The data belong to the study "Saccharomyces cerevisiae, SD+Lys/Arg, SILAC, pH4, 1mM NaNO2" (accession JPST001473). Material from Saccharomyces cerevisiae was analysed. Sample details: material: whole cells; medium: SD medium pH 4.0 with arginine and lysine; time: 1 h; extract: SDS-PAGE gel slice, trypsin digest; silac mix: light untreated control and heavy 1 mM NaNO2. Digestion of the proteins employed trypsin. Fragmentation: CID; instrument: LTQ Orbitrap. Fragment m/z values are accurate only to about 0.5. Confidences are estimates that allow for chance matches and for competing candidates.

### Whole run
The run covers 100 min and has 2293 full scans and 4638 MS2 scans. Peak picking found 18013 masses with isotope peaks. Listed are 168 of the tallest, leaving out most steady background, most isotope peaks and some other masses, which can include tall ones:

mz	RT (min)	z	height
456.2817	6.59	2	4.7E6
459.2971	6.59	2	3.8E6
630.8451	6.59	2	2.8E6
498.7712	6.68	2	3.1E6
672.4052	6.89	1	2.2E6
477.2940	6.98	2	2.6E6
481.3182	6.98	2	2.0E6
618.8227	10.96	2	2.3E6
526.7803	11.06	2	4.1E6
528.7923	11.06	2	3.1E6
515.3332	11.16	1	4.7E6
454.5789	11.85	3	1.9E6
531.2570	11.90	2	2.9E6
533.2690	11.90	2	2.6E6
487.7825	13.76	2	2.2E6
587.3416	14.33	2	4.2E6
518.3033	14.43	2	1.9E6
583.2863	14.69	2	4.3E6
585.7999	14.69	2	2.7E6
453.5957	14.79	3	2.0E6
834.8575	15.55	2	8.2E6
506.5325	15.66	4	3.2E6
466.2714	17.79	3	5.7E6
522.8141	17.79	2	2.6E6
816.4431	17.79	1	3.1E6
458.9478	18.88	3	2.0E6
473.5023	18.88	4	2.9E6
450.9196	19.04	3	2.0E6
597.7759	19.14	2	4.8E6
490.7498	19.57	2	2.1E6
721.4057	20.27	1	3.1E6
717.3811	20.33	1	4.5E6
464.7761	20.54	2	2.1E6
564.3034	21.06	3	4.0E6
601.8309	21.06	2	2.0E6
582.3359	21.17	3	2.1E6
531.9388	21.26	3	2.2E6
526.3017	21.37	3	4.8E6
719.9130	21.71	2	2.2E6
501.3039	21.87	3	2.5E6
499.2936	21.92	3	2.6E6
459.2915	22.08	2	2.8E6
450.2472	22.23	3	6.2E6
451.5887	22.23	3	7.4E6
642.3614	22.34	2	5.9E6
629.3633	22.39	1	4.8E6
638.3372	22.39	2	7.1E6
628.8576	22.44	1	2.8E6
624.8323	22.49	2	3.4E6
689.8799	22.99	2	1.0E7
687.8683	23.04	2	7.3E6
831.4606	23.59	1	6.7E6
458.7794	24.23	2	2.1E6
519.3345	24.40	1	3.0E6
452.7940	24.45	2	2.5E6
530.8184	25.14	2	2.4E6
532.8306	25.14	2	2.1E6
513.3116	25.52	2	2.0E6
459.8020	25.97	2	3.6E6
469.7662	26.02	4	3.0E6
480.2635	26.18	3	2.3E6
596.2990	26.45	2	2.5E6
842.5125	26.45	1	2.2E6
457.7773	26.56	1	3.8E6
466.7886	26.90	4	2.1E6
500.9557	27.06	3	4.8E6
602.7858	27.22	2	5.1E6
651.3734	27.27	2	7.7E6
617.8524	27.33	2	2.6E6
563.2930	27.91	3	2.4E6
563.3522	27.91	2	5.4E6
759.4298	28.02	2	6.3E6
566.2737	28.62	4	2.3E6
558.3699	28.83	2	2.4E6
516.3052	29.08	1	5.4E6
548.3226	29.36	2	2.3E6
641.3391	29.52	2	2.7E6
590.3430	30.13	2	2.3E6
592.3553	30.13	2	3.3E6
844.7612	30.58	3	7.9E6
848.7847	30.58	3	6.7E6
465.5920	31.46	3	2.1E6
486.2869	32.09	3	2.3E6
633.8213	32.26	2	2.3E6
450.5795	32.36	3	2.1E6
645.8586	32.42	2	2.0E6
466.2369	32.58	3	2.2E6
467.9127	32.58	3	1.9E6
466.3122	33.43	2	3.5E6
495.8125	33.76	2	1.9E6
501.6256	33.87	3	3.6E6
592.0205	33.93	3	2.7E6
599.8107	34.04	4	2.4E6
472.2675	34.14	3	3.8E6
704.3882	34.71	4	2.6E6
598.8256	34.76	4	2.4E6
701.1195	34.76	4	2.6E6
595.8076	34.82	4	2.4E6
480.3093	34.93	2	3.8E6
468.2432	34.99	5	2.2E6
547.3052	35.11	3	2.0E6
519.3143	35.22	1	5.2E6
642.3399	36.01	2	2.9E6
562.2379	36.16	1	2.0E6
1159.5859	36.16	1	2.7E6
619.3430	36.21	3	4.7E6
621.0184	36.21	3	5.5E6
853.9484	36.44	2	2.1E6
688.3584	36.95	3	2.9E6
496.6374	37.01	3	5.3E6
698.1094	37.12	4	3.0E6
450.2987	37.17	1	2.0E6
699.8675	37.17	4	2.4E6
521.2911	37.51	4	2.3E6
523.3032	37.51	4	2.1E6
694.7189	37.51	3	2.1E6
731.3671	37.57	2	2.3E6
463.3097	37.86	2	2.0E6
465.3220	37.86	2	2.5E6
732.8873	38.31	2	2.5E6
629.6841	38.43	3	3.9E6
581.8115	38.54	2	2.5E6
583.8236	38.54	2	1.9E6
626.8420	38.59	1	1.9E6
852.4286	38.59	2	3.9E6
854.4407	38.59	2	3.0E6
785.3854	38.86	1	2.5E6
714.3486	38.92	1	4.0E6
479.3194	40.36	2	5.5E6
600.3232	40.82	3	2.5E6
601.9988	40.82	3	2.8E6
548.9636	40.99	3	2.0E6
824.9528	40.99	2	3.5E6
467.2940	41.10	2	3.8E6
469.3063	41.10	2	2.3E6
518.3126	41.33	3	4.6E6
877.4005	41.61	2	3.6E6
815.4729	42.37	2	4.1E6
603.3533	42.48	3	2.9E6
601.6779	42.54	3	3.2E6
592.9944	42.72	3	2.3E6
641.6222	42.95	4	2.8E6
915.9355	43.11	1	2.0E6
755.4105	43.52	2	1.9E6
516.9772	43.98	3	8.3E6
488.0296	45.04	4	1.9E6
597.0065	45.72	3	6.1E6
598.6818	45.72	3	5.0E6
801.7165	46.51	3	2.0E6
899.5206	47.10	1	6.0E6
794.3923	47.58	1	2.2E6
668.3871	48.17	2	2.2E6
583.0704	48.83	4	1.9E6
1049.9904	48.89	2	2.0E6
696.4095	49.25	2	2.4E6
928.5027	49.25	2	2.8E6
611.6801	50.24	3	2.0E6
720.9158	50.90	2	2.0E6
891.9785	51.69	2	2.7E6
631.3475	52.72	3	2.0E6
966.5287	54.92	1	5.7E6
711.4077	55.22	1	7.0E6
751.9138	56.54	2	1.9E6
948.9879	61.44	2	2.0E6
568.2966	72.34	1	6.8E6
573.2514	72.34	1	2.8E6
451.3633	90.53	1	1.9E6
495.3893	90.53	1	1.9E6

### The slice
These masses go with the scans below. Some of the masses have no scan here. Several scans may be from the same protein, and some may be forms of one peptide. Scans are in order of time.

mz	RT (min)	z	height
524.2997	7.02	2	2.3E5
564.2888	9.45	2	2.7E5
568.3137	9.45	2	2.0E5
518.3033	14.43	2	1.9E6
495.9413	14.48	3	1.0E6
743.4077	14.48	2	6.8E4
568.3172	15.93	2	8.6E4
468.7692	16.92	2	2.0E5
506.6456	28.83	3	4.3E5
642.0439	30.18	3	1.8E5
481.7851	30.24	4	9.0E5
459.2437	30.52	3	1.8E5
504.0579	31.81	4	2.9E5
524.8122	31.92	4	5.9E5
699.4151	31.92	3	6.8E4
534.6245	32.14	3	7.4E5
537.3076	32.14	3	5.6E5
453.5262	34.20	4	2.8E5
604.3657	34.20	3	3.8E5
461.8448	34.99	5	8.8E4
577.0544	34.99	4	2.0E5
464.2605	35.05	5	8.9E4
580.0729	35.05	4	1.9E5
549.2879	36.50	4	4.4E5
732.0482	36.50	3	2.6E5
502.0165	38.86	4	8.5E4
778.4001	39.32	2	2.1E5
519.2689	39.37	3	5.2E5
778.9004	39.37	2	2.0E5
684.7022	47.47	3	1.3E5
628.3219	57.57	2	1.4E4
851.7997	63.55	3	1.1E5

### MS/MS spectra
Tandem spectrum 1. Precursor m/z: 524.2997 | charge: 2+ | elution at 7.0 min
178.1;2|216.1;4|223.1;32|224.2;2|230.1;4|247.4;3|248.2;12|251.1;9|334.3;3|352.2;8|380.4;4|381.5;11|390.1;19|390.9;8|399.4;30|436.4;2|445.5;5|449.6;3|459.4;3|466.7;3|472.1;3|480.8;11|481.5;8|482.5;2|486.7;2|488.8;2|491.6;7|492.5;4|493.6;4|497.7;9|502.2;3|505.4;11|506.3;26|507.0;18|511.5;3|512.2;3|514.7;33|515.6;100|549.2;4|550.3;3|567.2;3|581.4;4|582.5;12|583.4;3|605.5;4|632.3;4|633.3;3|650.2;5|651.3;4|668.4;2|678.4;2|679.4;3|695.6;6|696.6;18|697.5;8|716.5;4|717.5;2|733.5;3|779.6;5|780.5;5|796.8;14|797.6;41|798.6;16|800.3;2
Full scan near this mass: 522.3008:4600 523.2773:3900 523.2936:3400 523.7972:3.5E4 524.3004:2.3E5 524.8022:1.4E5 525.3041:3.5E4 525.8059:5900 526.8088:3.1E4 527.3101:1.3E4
Annotation: none made
Top hit: none found

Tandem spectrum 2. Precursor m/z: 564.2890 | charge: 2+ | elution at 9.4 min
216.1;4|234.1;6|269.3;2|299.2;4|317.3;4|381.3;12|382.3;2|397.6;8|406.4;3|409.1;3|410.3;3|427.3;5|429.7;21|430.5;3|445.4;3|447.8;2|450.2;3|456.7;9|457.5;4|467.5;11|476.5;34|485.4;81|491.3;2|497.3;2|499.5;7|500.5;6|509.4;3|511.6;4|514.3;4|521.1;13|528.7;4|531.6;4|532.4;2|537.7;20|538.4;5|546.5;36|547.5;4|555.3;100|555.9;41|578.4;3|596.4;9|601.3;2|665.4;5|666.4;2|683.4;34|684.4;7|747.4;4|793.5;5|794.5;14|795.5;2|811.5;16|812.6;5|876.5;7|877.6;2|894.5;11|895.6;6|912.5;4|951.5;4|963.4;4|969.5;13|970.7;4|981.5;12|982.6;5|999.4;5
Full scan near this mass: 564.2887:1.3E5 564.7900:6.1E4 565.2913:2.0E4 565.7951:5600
Annotation: y2 +SK (234.1) | y3 +F (381.3) | y4 +K (509.4) | y5 +S (596.4) | y6 +S (683.4) | y7 +Q (811.5) | y8 +T (912.5) | y8²⁺ (456.7) | y9 +G (969.5) | y9²⁺ (485.4) | y10²⁺ +A (521.1) | b3 +SAG (216.1) | b4 +T (317.3) | b8 (747.4) | b9 +F (894.5) | b10 +S (981.5) | y5-H2O (578.4) | y6-H2O (665.4) | y7-H2O (793.5) | y7-NH3 (794.5) | y9-H2O (951.5) | y9-H2O²⁺ (476.5) | b4-H2O (299.2) | b5-H2O (427.3) | b6-H2O (514.3) | b7-H2O (601.3) | b9-H2O (876.5) | parent-H2O²⁺ (555.3) | y3+i (382.3) | y6+i (684.4) | y7-NH3+i (795.5) | y7+i (812.6) | b9-H2O+i (877.6) | y9+i (970.7) | b10+i (982.6)
Top hit: SAGTQSSKFSK 99%
Protein: Large ribosomal subunit protein eL24A (RPL24A, P04449)

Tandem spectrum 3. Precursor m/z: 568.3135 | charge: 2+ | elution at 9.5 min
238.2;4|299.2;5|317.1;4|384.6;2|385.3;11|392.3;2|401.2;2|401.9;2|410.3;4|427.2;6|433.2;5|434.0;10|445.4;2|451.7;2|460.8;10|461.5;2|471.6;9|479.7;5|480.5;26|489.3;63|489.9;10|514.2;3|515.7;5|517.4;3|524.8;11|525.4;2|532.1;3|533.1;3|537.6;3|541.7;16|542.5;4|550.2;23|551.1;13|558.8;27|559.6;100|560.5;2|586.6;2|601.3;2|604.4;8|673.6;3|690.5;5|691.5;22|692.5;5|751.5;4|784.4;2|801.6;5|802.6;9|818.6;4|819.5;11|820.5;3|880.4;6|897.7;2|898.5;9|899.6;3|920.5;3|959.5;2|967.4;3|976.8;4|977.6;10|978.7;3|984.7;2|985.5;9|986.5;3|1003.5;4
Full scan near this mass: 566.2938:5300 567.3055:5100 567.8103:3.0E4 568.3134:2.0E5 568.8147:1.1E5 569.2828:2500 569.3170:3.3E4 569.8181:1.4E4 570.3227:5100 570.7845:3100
Compared with scan 2, this peptide measures about 8.05 Da heavier. The peaks in common include that scan's b4. Moved by the same mass: that scan's y4 to 517.4, y5 to 604.4, y6 to 691.5, y7 to 819.5, y8 to 920.5.
Annotation: y2 +SK(+4) (238.2) | y3 +F (385.3) | y4 +K(+4) (517.4) | y5 +S (604.4) | y6 +S (691.5) | y7 +Q (819.5) | y7²⁺ (410.3) | y8 +T (920.5) | y8²⁺ (460.8) | y9 +G (977.6) | y9²⁺ (489.3) | y10²⁺ +A (524.8) | b4 (317.1) | b5 +Q (445.4) | b8 +SSK(+4) (751.5) | b9 +F (898.5) | b10 +S (985.5) | y7-H2O (801.6) | y7-NH3 (802.6) | y9-H2O (959.5) | y9-H2O²⁺ (480.5) | b4-H2O (299.2) | b5-H2O (427.2) | b6-H2O (514.2) | b7-H2O (601.3) | b9-H2O (880.4) | parent-H2O²⁺ (559.6) | y6+i (692.5) | y7+i (820.5) | b9+i (899.6) | y9+i (978.7) | b10+i (986.5)
Top hit: SAGTQSSK(+4)FSK(+4) 99%
Protein: Large ribosomal subunit protein eL24A (RPL24A, P04449)

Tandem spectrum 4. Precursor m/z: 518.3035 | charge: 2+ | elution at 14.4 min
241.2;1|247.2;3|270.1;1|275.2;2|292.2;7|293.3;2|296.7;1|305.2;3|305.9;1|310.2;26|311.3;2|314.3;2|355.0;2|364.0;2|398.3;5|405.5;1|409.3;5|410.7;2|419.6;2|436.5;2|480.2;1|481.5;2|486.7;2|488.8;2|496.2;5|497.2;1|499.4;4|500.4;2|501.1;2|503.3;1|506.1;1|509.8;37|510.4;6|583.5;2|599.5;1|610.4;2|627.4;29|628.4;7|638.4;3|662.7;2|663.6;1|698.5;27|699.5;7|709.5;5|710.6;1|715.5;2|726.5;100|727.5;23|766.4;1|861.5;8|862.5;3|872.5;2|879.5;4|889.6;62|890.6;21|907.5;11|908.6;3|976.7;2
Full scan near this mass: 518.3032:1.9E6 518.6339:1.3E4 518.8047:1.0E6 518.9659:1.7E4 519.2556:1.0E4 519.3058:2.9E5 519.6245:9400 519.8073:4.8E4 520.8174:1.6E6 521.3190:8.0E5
Annotation: y2 +YK (310.2) | y3 +V (409.3) | y5 +TQ (638.4) | y7 +LQ (879.5) | b3 +RLQ (398.3) | b4 +T (499.4) | b5 +Q (627.4) | b6 +V (726.5) | b7 +Y (889.6) | y2-H2O (292.2) | b6-NH3 (709.5) | b7-NH3 (872.5) | a6 (698.5) | parent-H2O²⁺ (509.8) | b5+i (628.4) | b6-NH3+i (710.6) | b6+i (727.5) | b7+i (890.6)
Top hit: RLQTQVYK 99%
Protein: Small ribosomal subunit protein uS4A (RPS9A, O13516) (or a close relative)

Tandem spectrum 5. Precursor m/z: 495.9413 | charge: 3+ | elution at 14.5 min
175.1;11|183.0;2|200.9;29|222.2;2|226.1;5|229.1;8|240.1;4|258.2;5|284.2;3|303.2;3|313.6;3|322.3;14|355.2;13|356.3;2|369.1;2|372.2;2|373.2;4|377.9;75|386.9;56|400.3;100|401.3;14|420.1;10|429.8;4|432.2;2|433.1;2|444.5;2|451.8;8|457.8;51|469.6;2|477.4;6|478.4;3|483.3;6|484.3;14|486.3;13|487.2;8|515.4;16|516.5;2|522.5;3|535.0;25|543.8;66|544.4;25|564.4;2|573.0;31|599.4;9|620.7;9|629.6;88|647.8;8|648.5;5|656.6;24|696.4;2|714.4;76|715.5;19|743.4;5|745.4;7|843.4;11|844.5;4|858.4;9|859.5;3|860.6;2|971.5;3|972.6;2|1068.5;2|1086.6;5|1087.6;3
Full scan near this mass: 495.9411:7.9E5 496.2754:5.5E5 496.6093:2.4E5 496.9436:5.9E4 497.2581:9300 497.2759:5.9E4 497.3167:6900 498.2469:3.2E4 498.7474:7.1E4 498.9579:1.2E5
Annotation: y1 +R (175.1) | y2 +K (303.2) | y3 +P (400.3) | y3²⁺ (200.9) | y4 +D (515.4) | y5²⁺ +K (322.3) | y6²⁺ +E (386.9) | y8²⁺ +RD (522.5) | y9²⁺ +T (573.0) | y10²⁺ +L (629.6) | y10³⁺ (420.1) | y11³⁺ +L (457.8) | b2 +DL (229.1) | b5 +LTR (599.4) | b6 +D (714.4) | b7 +E (843.4) | b8 +K (971.5) | b8²⁺ (486.3) | b9 +D (1086.6) | b9²⁺ (543.8) | b11²⁺ +PK (656.6) | y6-H2O²⁺ (377.9) | b6-H2O (696.4) | b8-H2O²⁺ (477.4) | b9-H2O²⁺ (535.0) | y3+i (401.3) | y4+i (516.5) | b6+i (715.5) | b7+i (844.5) | b8+i (972.6) | b9+i (1087.6)
Top hit: DLLTRDEKDPKR 99%
Protein: Small ribosomal subunit protein uS4A (RPS9A, O13516) (or a close relative)

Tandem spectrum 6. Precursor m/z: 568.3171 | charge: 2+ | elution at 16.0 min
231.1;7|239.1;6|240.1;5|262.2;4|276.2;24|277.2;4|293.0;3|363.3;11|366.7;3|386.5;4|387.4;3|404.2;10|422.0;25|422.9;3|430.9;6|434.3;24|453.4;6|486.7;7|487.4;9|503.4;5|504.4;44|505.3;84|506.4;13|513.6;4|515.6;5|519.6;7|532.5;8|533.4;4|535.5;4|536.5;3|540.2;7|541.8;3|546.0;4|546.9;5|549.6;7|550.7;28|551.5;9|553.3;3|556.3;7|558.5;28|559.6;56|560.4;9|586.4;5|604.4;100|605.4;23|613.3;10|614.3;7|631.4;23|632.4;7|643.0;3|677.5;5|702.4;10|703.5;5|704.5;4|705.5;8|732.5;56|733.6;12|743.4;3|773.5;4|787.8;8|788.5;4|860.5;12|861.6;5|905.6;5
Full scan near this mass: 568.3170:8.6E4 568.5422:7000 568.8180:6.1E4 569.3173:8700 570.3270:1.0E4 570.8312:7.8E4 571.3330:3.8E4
Annotation: y2 +SR (262.2) | y3 +T (363.3) | y4 +A (434.3) | y5 +A (505.3) | y6 +V (604.4) | y7 +K (732.5) | y8 +Q (860.5) | y9²⁺ +F (504.4) | b3 +GAF (276.2) | b4 +Q (404.2) | b6 +KV (631.4) | b7 +A (702.4) | b8 +A (773.5) | y6-H2O (586.4) | b6-H2O (613.3) | parent-H2O²⁺ (559.6) | y5+i (506.4) | y6+i (605.4) | b6+i (632.4) | b7+i (703.5) | y7+i (733.6) | y8+i (861.6)
Top hit: GAFQKVAATSR 99%
Protein: Large ribosomal subunit protein eL24A (RPL24A, P04449) (or a close relative)

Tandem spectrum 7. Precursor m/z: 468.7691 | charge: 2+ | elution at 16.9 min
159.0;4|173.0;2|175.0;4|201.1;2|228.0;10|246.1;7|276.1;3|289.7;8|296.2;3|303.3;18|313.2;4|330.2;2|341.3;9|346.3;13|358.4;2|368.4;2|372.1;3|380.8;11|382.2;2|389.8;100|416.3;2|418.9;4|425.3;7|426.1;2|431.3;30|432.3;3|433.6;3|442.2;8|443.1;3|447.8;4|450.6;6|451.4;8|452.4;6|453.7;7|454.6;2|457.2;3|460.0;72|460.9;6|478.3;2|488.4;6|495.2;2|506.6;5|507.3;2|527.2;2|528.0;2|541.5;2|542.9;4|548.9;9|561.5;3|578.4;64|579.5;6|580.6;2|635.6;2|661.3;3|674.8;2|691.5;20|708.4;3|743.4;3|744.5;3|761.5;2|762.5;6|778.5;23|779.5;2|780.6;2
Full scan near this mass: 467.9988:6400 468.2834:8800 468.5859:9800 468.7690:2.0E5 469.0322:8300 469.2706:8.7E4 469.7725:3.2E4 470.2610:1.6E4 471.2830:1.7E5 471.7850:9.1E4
Annotation: y2 +QR (303.3) | y3 +K (431.3) | y4 +F (578.4) | y4²⁺ (289.7) | y5 +L (691.5) | y5²⁺ (346.3) | y6 +S (778.5) | y6²⁺ (389.8) | b3 +SAS (246.1) | b7 (762.5) | y6-H2O²⁺ (380.8) | b3-H2O (228.0) | b4-H2O (341.3) | b5-H2O (488.4) | parent-H2O²⁺ (460.0) | y3+i (432.3) | y4+i (579.5) | y6+i (779.5)
Top hit: SASLFKQR 99%
Protein: Large ribosomal subunit protein eL24A (RPL24A, P04449) (or a close relative)

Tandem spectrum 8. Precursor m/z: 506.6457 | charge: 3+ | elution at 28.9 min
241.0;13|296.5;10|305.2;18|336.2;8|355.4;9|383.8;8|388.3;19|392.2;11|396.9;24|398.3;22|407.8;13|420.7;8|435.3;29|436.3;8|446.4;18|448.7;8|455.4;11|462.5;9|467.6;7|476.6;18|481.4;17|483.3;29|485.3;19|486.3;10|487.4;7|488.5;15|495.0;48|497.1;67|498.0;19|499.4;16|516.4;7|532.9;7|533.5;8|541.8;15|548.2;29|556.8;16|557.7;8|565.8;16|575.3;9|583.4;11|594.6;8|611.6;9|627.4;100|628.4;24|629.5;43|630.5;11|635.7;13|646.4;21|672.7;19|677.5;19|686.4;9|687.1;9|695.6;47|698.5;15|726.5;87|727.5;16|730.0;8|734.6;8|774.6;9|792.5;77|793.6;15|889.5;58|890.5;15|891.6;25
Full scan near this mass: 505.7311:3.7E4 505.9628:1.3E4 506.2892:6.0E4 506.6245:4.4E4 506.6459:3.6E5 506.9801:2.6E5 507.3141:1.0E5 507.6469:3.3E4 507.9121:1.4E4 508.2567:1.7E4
Against scan 4, the neutral mass is about 482.32 Da heavier. The peaks in common include that scan's b3, b4, b5, b6 and b7. Shifted by that mass: that scan's y2 to 792.5 (y7 here), y3 to 891.6 (y8 here).
Annotation: y4 (388.3) | y6 +KL (629.5) | y7 +Y (792.5) | y8 +V (891.6) | y8²⁺ (446.4) | b3 +RLQ (398.3) | b4 +T (499.4) | b5 +Q (627.4) | b6 +V (726.5) | b7 +Y (889.5) | b9²⁺ +KL (565.8) | b10²⁺ +G (594.6) | b12²⁺ +LA (686.4) | y5-H2O (483.3) | b4-H2O (481.4) | y7²⁺ or b10³⁺ (396.9) | b5+i (628.4) | y6+i (630.5) | b6+i (727.5) | y7+i (793.6) | b7+i (890.5)
Top hit: RLQTQVYKLGLAK 99%
Protein: Small ribosomal subunit protein uS4A (RPS9A, O13516) (or a close relative)

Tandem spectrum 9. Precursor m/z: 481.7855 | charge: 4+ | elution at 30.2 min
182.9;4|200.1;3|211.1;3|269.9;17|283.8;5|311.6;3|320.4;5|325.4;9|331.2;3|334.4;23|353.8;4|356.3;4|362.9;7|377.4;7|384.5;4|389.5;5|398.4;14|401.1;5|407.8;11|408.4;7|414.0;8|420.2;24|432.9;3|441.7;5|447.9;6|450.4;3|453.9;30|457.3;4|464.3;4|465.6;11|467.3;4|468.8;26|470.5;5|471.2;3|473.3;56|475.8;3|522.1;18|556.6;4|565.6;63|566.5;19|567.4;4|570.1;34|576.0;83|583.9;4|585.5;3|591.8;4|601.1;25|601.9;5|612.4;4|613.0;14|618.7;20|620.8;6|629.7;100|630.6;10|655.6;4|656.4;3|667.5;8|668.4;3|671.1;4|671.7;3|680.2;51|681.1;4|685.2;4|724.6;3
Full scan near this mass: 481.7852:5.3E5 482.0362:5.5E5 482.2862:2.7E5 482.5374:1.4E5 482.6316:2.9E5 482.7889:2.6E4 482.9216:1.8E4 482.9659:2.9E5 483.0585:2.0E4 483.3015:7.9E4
Annotation: y2 +RR (331.2) | y6²⁺ (407.8) | y7²⁺ +D (465.6) | y8²⁺ +L (522.1) | y9²⁺ +S (565.6) | y10²⁺ +A (601.1) | y11²⁺ +G (629.7) | y11³⁺ (420.2) | y12²⁺ +T (680.2) | y12³⁺ (453.9) | y15³⁺ +RPI (576.0) | y16³⁺ +Q (618.7) | b2 +AQ (200.1) | b3 +R (356.3) | b6 +PIT (667.5) | b6²⁺ (334.4) | b8²⁺ +GA (398.4) | b6+i (668.4)
Top hit: AQRPITGASLDLIKERR 99%
Protein: Large ribosomal subunit protein eL24A (RPL24A, P04449) (or a close relative)

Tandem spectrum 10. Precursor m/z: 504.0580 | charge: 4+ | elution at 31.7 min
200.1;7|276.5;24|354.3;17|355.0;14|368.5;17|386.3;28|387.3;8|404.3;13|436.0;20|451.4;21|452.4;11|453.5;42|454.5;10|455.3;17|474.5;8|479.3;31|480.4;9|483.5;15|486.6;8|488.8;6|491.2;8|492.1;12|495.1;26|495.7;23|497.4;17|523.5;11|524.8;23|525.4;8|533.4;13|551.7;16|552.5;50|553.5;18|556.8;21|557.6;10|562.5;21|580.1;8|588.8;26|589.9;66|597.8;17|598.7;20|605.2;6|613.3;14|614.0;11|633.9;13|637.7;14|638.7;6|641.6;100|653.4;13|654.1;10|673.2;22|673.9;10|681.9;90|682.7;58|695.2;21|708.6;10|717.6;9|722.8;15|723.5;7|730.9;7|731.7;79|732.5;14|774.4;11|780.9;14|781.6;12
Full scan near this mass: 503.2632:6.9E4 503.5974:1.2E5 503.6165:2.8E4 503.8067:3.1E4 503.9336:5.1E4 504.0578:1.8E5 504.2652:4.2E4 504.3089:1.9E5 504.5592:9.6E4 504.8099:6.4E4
Annotation: y3 +AK(+4)K(+4) (354.3) | y4 +V (453.5) | y5 +V (552.5) | y7 +GV (708.6) | y9²⁺ +QE (483.5) | y12²⁺ +YLF (695.2) | y15³⁺ +IHQ (589.9) | b4 (497.4) | b7²⁺ +QYL (451.4) | b8²⁺ +F (524.8) | b9²⁺ +Q (588.8) | b10²⁺ +E (653.4) | b11²⁺ +G (681.9) | b12²⁺ +V (731.7) | b4-H2O (479.3) | b9-H2O²⁺ (580.1) | y4+i (454.5) | b4-H2O+i (480.4) | y5+i (553.5)
Top hit: NK(+4)IHQYLFQEGVVVAK(+4)K(+4) 99%
Protein: Small ribosomal subunit protein eS10A (RPS10A, Q08745) (or a close relative)

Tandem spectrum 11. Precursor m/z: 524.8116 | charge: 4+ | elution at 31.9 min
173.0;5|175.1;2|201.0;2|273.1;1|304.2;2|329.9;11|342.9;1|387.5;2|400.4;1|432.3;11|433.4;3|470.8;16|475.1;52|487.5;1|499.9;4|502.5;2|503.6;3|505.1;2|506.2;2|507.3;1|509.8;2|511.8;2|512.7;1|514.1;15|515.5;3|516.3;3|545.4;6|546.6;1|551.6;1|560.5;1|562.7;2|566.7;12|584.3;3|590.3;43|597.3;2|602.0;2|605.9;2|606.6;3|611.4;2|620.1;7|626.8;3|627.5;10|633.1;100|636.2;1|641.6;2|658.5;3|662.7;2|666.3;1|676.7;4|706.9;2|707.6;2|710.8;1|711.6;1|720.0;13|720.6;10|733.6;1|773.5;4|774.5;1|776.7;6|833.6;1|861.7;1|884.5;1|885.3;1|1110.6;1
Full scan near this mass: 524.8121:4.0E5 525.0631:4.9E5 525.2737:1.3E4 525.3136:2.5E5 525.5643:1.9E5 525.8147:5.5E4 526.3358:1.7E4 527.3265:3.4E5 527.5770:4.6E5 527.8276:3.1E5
Annotation: y2 +ER (304.2) | y3 +K (432.3) | y4 +I (545.4) | y5²⁺ +L (329.9) | y6 +D (773.5) | y6²⁺ (387.5) | y11²⁺ (602.0) | y13²⁺ +PI (706.9) | y15³⁺ +QR (566.7) | y16³⁺ +A (590.3) | y17³⁺ +K (633.1) | b11²⁺ (562.7) | b12²⁺ +S (605.9) | b13²⁺ +L (662.7) | b14²⁺ +D (720.0) | y9-H2O²⁺ (514.1) | a2 (173.0) | y3+i (433.4) | y4+i (546.6) | y6+i (774.5)
Top hit: TVKAQRPITGASLDLIKER 99%
Protein: Large ribosomal subunit protein eL24A (RPL24A, P04449) (or a close relative)

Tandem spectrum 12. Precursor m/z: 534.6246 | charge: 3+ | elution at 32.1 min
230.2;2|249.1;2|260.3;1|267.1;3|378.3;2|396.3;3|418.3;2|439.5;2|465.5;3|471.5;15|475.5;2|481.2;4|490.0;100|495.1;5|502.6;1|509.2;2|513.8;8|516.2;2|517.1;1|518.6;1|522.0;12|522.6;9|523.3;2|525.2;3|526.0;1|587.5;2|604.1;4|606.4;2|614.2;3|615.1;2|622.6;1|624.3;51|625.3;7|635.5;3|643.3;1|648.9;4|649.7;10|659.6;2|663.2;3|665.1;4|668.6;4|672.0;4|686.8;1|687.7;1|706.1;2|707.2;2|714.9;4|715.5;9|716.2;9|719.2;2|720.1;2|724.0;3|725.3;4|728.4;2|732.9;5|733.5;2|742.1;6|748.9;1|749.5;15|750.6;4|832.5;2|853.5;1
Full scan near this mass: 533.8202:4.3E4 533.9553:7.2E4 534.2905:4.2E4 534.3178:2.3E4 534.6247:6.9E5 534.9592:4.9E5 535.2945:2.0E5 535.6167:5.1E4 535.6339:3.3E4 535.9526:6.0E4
Annotation: y4 (522.6) | y5 +L (635.5) | y6 +N (749.5) | y8²⁺ +TK (490.0) | y10²⁺ +ID (604.1) | y11²⁺ +E (668.6) | y12²⁺ +E (732.9) | b3 +HEE (396.3) | b5 +ID (624.3) | b6 +T (725.3) | b11²⁺ (672.0) | b5-H2O (606.4) | b5+i (625.3) | y6+i (750.6)
Top hit: HEEIDTKNLYVIK 99%
Protein: Small ribosomal subunit protein eS10A (RPS10A, Q08745) (or a close relative)

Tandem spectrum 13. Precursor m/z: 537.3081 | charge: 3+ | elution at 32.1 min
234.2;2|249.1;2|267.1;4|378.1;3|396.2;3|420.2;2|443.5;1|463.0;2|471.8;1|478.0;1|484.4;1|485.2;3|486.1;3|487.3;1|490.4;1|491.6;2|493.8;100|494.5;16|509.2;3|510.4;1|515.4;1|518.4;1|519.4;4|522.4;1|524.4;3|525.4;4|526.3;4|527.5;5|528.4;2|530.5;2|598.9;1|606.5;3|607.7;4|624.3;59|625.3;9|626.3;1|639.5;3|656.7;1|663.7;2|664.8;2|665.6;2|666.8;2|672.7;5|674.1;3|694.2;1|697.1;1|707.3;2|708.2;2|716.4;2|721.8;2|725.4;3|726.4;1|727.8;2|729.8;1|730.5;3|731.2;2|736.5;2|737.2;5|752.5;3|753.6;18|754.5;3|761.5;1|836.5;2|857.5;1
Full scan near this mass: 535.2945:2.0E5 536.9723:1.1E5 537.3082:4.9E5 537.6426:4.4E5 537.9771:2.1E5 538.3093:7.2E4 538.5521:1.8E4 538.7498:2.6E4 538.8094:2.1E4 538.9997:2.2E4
Compared with scan 12, this peptide measures about 8.05 Da heavier. Shared peaks include scan 12's b3 and b6. Shifted by that mass, divided by the ion's charge: scan 12's y8²⁺ to 493.8, y11²⁺ to 672.7, y12²⁺ to 737.2.
Annotation: y5 (639.5) | y6 +N (753.6) | y8²⁺ +TK(+4) (493.8) | y11²⁺ +EID (672.7) | y12²⁺ +E (737.2) | b2 +HE (267.1) | b3 +E (396.2) | b4 +I (509.2) | b6 +DT (725.4) | b11²⁺ (674.1) | b12²⁺ +I (730.5) | b5 or b10²⁺ (624.3) | b4+i (510.4) | b6+i (726.4) | y6+i (754.5)
Top hit: HEEIDTK(+4)NLYVIK(+4) 99%
Protein: Small ribosomal subunit protein eS10A (RPS10A, Q08745) (or a close relative)

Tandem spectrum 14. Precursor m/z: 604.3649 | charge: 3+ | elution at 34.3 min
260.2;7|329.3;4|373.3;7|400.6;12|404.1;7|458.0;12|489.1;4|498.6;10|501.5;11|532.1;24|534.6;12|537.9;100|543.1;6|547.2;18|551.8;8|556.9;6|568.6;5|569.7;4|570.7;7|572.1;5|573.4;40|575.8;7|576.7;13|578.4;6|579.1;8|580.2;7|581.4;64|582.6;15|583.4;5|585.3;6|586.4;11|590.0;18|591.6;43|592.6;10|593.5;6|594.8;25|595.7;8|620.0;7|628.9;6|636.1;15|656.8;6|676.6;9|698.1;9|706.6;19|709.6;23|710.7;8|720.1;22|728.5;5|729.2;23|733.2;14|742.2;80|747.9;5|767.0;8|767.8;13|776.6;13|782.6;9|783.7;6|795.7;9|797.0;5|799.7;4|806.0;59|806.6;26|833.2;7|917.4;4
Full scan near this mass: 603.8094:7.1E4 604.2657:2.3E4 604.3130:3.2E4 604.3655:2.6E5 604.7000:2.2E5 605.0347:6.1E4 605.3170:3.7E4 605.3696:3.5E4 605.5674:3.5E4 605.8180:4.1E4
Compared with scan 11, the neutral mass is about 285.14 Da lighter. Recurring here: that scan's b14²⁺. Moved by the same mass, divided by the ion's charge: scan 11's y4 to 260.2 (y2 here), y17³⁺ to 537.9 (y15³⁺ here).
Annotation: y2 +IK (260.2) | y3 +L (373.3) | y9 (917.4) | y13²⁺ (706.6) | y14²⁺ +A (742.2) | y15²⁺ +K (806.0) | y15³⁺ (537.9) | b3 +TVK (329.3) | b9²⁺ (498.6) | b14²⁺ (720.1) | b15²⁺ +L (776.6) | b16²⁺ +I (833.2)
Top hit: TVKAQRPITGASLDLIK 99%
Protein: Large ribosomal subunit protein eL24A (RPL24A, P04449) (or a close relative)

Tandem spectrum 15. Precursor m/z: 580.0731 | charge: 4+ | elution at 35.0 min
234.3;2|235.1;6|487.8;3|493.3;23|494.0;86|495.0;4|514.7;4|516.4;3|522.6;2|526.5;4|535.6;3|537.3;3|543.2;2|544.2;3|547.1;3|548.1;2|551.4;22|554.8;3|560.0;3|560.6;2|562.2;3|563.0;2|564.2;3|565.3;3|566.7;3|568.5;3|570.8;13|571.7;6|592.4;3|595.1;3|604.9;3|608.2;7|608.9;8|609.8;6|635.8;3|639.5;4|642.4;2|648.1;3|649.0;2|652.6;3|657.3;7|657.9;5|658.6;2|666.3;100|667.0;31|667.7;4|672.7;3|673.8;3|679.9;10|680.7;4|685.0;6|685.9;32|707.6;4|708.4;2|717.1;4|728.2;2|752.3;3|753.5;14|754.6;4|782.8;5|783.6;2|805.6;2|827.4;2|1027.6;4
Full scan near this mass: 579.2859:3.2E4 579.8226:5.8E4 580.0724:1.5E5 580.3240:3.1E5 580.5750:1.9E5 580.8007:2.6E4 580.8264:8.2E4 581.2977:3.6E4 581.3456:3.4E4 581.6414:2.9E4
Against scan 13, this peptide measures about 707.36 Da heavier. Shared peaks include scan 13's y5, y6 and y8²⁺.
Annotation: y4 (526.5) | y5 +L (639.5) | y6 +N (753.5) | y8²⁺ +TK(+4) (494.0) | y9²⁺ +D (551.4) | y13²⁺ (805.6) | y17³⁺ (685.9) | b11²⁺ (666.3) | a2 (235.1) | y17-H2O³⁺ or b17-NH3³⁺ (679.9) | y6+i (754.6)
Top hit: DFNQAK(+4)HEEIDTK(+4)NLYVIK(+4) 99%
Protein: Small ribosomal subunit protein eS10A (RPS10A, Q08745) (or a close relative)

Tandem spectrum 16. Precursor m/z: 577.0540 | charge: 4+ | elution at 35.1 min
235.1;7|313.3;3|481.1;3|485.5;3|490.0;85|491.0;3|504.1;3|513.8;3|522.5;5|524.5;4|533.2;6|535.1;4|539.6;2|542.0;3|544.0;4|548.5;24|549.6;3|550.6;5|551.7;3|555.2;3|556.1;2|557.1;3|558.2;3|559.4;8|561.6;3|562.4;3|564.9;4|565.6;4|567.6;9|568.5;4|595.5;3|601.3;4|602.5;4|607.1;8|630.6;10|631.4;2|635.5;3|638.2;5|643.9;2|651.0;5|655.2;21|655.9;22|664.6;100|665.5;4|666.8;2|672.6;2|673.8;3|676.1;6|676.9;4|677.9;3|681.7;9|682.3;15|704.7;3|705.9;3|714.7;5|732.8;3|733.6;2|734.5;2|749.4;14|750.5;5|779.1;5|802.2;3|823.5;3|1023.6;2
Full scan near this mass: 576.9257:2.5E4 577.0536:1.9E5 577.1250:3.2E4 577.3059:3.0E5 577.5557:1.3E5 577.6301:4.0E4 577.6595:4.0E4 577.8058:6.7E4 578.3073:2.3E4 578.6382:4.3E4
Compared with scan 12, this peptide measures about 703.33 Da heavier. Shared peaks include that scan's y4, y5, y6 and y8²⁺.
Annotation: y4 (522.5) | y5 +L (635.5) | y6 +N (749.4) | y8²⁺ +TK (490.0) | y17³⁺ (681.7) | b10²⁺ (607.1) | b11²⁺ +D (664.6) | b11-H2O²⁺ (655.2) | a2 (235.1) | y6+i (750.5)
Top hit: DFNQAKHEEIDTKNLYVIK 99%
Protein: Small ribosomal subunit protein eS10A (RPS10A, Q08745) (or a close relative)

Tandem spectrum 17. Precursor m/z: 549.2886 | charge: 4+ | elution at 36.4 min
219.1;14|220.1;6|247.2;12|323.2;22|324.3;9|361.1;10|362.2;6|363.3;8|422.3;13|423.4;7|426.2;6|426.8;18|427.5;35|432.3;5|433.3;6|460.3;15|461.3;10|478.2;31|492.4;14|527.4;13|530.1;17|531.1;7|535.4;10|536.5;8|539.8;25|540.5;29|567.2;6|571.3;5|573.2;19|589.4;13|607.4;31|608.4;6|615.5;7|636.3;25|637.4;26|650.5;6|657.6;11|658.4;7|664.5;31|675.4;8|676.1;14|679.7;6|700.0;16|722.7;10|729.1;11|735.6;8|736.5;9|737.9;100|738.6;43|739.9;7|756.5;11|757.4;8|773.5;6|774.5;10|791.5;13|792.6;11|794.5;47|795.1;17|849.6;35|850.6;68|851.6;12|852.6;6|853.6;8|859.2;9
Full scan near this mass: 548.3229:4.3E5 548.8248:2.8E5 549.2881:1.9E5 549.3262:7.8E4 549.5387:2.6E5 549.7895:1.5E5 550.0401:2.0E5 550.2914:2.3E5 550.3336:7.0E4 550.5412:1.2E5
Annotation: y3 +TSR (363.3) | y4 +D (478.2) | y5 +E (607.4) | y11²⁺ (676.1) | y12²⁺ +Q (739.9) | b7 (615.5) | b13²⁺ (664.5) | b14²⁺ +F (737.9) | b15²⁺ +L (794.5) | b16²⁺ +E (859.2) | y4-H2O (460.3) | y5-H2O (589.4) | y5+i (608.4)
Top hit: TGSRGGVTQVRVEFLEDTSR 99%
Protein: Small ribosomal subunit protein eS28A (RPS28A, Q3E7X9) (or a close relative)

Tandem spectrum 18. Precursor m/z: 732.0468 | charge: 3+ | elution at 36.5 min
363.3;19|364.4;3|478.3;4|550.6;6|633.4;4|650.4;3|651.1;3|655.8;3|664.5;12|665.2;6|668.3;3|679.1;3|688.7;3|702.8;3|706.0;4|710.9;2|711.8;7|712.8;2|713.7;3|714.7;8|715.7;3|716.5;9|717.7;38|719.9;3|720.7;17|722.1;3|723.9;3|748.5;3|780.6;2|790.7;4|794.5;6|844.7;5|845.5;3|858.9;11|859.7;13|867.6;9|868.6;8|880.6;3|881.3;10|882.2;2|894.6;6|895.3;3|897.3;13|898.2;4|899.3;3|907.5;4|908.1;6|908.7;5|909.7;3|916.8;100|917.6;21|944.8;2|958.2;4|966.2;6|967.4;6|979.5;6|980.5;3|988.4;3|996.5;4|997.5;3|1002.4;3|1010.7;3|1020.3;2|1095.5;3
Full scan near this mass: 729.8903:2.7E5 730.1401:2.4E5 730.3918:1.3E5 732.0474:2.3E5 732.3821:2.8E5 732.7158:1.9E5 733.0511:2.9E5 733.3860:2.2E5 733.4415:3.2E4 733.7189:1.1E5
The same neutral mass as scan 17, in a different charge state and at about the same time. Shared peaks include scan 17's b13²⁺, b16²⁺, y3 and y4.
Annotation: y3 +TSR (363.3) | y4 +D (478.3) | y6 +LE (720.7) | y7 +F (867.6) | y13²⁺ (790.7) | y16²⁺ +GGV (897.3) | b8 (716.5) | b9 +Q (844.7) | b13²⁺ (664.5) | b16²⁺ +FLE (858.9) | b17²⁺ +D (916.8) | y3+i (364.4) | b9+i (845.5)
Top hit: TGSRGGVTQVRVEFLEDTSR 99%
Protein: Small ribosomal subunit protein eS28A (RPS28A, Q3E7X9) (or a close relative)

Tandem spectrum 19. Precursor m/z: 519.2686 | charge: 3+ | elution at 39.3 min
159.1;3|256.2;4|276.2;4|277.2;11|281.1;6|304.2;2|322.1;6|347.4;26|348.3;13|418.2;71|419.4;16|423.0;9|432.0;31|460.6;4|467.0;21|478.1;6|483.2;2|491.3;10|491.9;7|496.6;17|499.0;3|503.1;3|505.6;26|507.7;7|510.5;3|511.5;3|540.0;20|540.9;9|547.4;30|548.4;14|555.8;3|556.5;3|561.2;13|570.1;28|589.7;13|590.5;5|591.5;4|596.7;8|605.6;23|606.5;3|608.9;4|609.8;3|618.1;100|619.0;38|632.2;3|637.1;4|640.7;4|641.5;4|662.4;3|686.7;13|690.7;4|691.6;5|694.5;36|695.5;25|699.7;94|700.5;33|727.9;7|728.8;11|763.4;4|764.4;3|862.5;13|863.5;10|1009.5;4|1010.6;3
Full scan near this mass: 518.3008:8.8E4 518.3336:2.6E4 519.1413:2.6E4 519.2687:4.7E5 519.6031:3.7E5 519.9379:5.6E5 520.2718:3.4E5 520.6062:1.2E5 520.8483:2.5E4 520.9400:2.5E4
Annotation: y2 +TR (276.2) | y3 +A (347.4) | y4 +A (418.2) | y5 +E (547.4) | y6 +F (694.5) | y9²⁺ +REV (540.0) | y10²⁺ +V (589.7) | y11²⁺ +G (618.1) | y12²⁺ +Y (699.7) | y12³⁺ (467.0) | y13²⁺ +G (727.9) | b2 +TG (159.1) | b3 +Y (322.1) | b7 (763.4) | b8 +V (862.5) | b8²⁺ (432.0) | b9 +F (1009.5) | b9²⁺ (505.6) | b10²⁺ +E (570.1) | b11²⁺ +A (605.6) | b13²⁺ +AT (691.6) | y11-H2O²⁺ (608.9) | b3-H2O (304.2) | b8-H2O²⁺ (423.0) | b9-H2O²⁺ (496.6) | b10-H2O²⁺ (561.2) | y4+i (419.4) | y5+i (548.4)
Top hit: TGYGVREVFEAATR 99%
Protein: GTP-binding protein RHO1 (RHO1, P06780)

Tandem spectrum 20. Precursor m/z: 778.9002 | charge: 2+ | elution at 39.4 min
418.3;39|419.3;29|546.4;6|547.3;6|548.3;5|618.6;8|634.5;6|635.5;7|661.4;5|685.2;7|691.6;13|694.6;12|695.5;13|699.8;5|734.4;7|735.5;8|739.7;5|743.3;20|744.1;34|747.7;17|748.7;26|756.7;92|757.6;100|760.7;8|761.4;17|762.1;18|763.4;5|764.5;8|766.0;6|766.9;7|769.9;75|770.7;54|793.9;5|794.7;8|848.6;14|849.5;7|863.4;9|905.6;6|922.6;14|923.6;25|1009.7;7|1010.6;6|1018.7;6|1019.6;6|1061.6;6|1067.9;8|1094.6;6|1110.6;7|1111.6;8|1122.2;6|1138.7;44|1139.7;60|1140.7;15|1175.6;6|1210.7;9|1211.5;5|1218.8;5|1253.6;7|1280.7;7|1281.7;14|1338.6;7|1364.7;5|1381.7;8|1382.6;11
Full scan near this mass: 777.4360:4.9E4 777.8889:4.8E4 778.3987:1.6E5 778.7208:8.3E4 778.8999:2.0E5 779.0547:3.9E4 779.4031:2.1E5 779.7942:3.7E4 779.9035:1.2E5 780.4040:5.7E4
Annotation: y4 (418.3) | y6 +FE (694.6) | y8 +EV (922.6) | b6 (634.5) | b9 +EVF (1009.7) | b10 +E (1138.7) | b12 +AA (1280.7) | b13 +T (1381.7) | b13²⁺ (691.6) | y8-NH3 (905.6) | y9-NH3 (1061.6) | b13-NH3 (1364.7) | a7 (735.5) | parent-H2O²⁺ (769.9)
Top hit: TGYGVREVFEAATR via the M+1 peak 99%
Protein: GTP-binding protein RHO1 (RHO1, P06780)

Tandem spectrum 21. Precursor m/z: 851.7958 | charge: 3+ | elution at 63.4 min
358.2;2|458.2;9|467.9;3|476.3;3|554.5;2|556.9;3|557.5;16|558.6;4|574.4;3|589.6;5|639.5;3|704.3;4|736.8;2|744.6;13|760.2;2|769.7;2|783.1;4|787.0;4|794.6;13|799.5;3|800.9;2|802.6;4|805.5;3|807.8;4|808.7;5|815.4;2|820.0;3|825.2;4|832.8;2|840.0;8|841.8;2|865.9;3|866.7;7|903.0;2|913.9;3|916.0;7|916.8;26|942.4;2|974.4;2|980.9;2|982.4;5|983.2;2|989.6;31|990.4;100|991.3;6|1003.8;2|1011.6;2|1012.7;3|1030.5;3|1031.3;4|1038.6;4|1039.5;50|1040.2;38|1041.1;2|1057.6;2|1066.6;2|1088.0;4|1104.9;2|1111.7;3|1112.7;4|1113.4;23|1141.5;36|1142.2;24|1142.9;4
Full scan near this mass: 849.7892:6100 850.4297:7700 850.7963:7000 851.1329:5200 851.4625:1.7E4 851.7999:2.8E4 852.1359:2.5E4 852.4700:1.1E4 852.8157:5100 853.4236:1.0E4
Annotation: y8²⁺ (458.2) | b7 (799.5) | b14²⁺ (820.0)
Top hit: GYIVRLPNSFQDTFTLELKPSK 25%
Protein: ATP-dependent helicase NAM7 (NAM7, P30771), if the peptide is right

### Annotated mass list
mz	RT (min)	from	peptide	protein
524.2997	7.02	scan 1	unknown	-
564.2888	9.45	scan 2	SAGTQSSKFSK	RPL24A
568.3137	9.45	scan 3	SAGTQSSK(+4)FSK(+4)	RPL24A
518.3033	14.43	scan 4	RLQTQVYK	RPS9A (or a close relative)
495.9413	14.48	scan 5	DLLTRDEKDPKR	RPS9A (or a close relative)
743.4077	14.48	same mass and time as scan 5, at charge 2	DLLTRDEKDPKR	RPS9A (or a close relative)
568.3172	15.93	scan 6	GAFQKVAATSR	RPL24A (or a close relative)
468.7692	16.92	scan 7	SASLFKQR	RPL24A (or a close relative)
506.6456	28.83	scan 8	RLQTQVYKLGLAK	RPS9A (or a close relative)
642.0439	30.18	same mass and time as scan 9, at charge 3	AQRPITGASLDLIKERR	RPL24A (or a close relative)
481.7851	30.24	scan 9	AQRPITGASLDLIKERR	RPL24A (or a close relative)
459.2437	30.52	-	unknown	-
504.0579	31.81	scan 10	NK(+4)IHQYLFQEGVVVAK(+4)K(+4)	RPS10A (or a close relative)
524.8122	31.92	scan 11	TVKAQRPITGASLDLIKER	RPL24A (or a close relative)
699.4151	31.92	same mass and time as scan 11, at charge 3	TVKAQRPITGASLDLIKER	RPL24A (or a close relative)
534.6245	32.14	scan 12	HEEIDTKNLYVIK	RPS10A (or a close relative)
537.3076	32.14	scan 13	HEEIDTK(+4)NLYVIK(+4)	RPS10A (or a close relative)
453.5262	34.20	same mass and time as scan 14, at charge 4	TVKAQRPITGASLDLIK	RPL24A (or a close relative)
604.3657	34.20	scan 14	TVKAQRPITGASLDLIK	RPL24A (or a close relative)
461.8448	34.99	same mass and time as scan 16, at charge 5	DFNQAKHEEIDTKNLYVIK	RPS10A (or a close relative)
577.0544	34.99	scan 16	DFNQAKHEEIDTKNLYVIK	RPS10A (or a close relative)
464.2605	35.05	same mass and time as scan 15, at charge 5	DFNQAK(+4)HEEIDTK(+4)NLYVIK(+4)	RPS10A (or a close relative)
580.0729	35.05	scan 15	DFNQAK(+4)HEEIDTK(+4)NLYVIK(+4)	RPS10A (or a close relative)
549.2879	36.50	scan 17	TGSRGGVTQVRVEFLEDTSR	RPS28A (or a close relative)
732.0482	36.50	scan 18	TGSRGGVTQVRVEFLEDTSR	RPS28A (or a close relative)
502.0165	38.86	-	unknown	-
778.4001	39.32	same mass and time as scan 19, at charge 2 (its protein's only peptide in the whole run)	TGYGVREVFEAATR	RHO1 (rests on one peptide)
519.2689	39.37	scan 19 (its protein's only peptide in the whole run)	TGYGVREVFEAATR	RHO1 (rests on one peptide)
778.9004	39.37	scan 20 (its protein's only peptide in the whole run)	TGYGVREVFEAATR via the M+1 peak	RHO1 (rests on one peptide)
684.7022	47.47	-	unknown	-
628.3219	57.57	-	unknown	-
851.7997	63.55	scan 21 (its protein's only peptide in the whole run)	GYIVRLPNSFQDTFTLELKPSK (only a guess)	NAM7, if the peptide is right (rests on one peptide)

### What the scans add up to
- Scans 2, 3, 6, 7, 9, 11 and 14: 6 peptides of Large ribosomal subunit protein eL24A (RPL24A, P04449). These scans cover residues 36-43, 75-94, 130-140 and 145-155 of its 155 residues. 5 of the peptides could also come from a close relative.
- Scans 4, 5 and 8: 3 peptides of Small ribosomal subunit protein uS4A (RPS9A, O13516). These scans cover residues 58-69 and 108-120 of its 197 residues. Each could also come from a close relative.
- Scans 10, 12, 13, 15 and 16: 3 peptides of Small ribosomal subunit protein eS10A (RPS10A, Q08745). These scans cover residues 9-44 of its 105 residues. Each could also come from a close relative.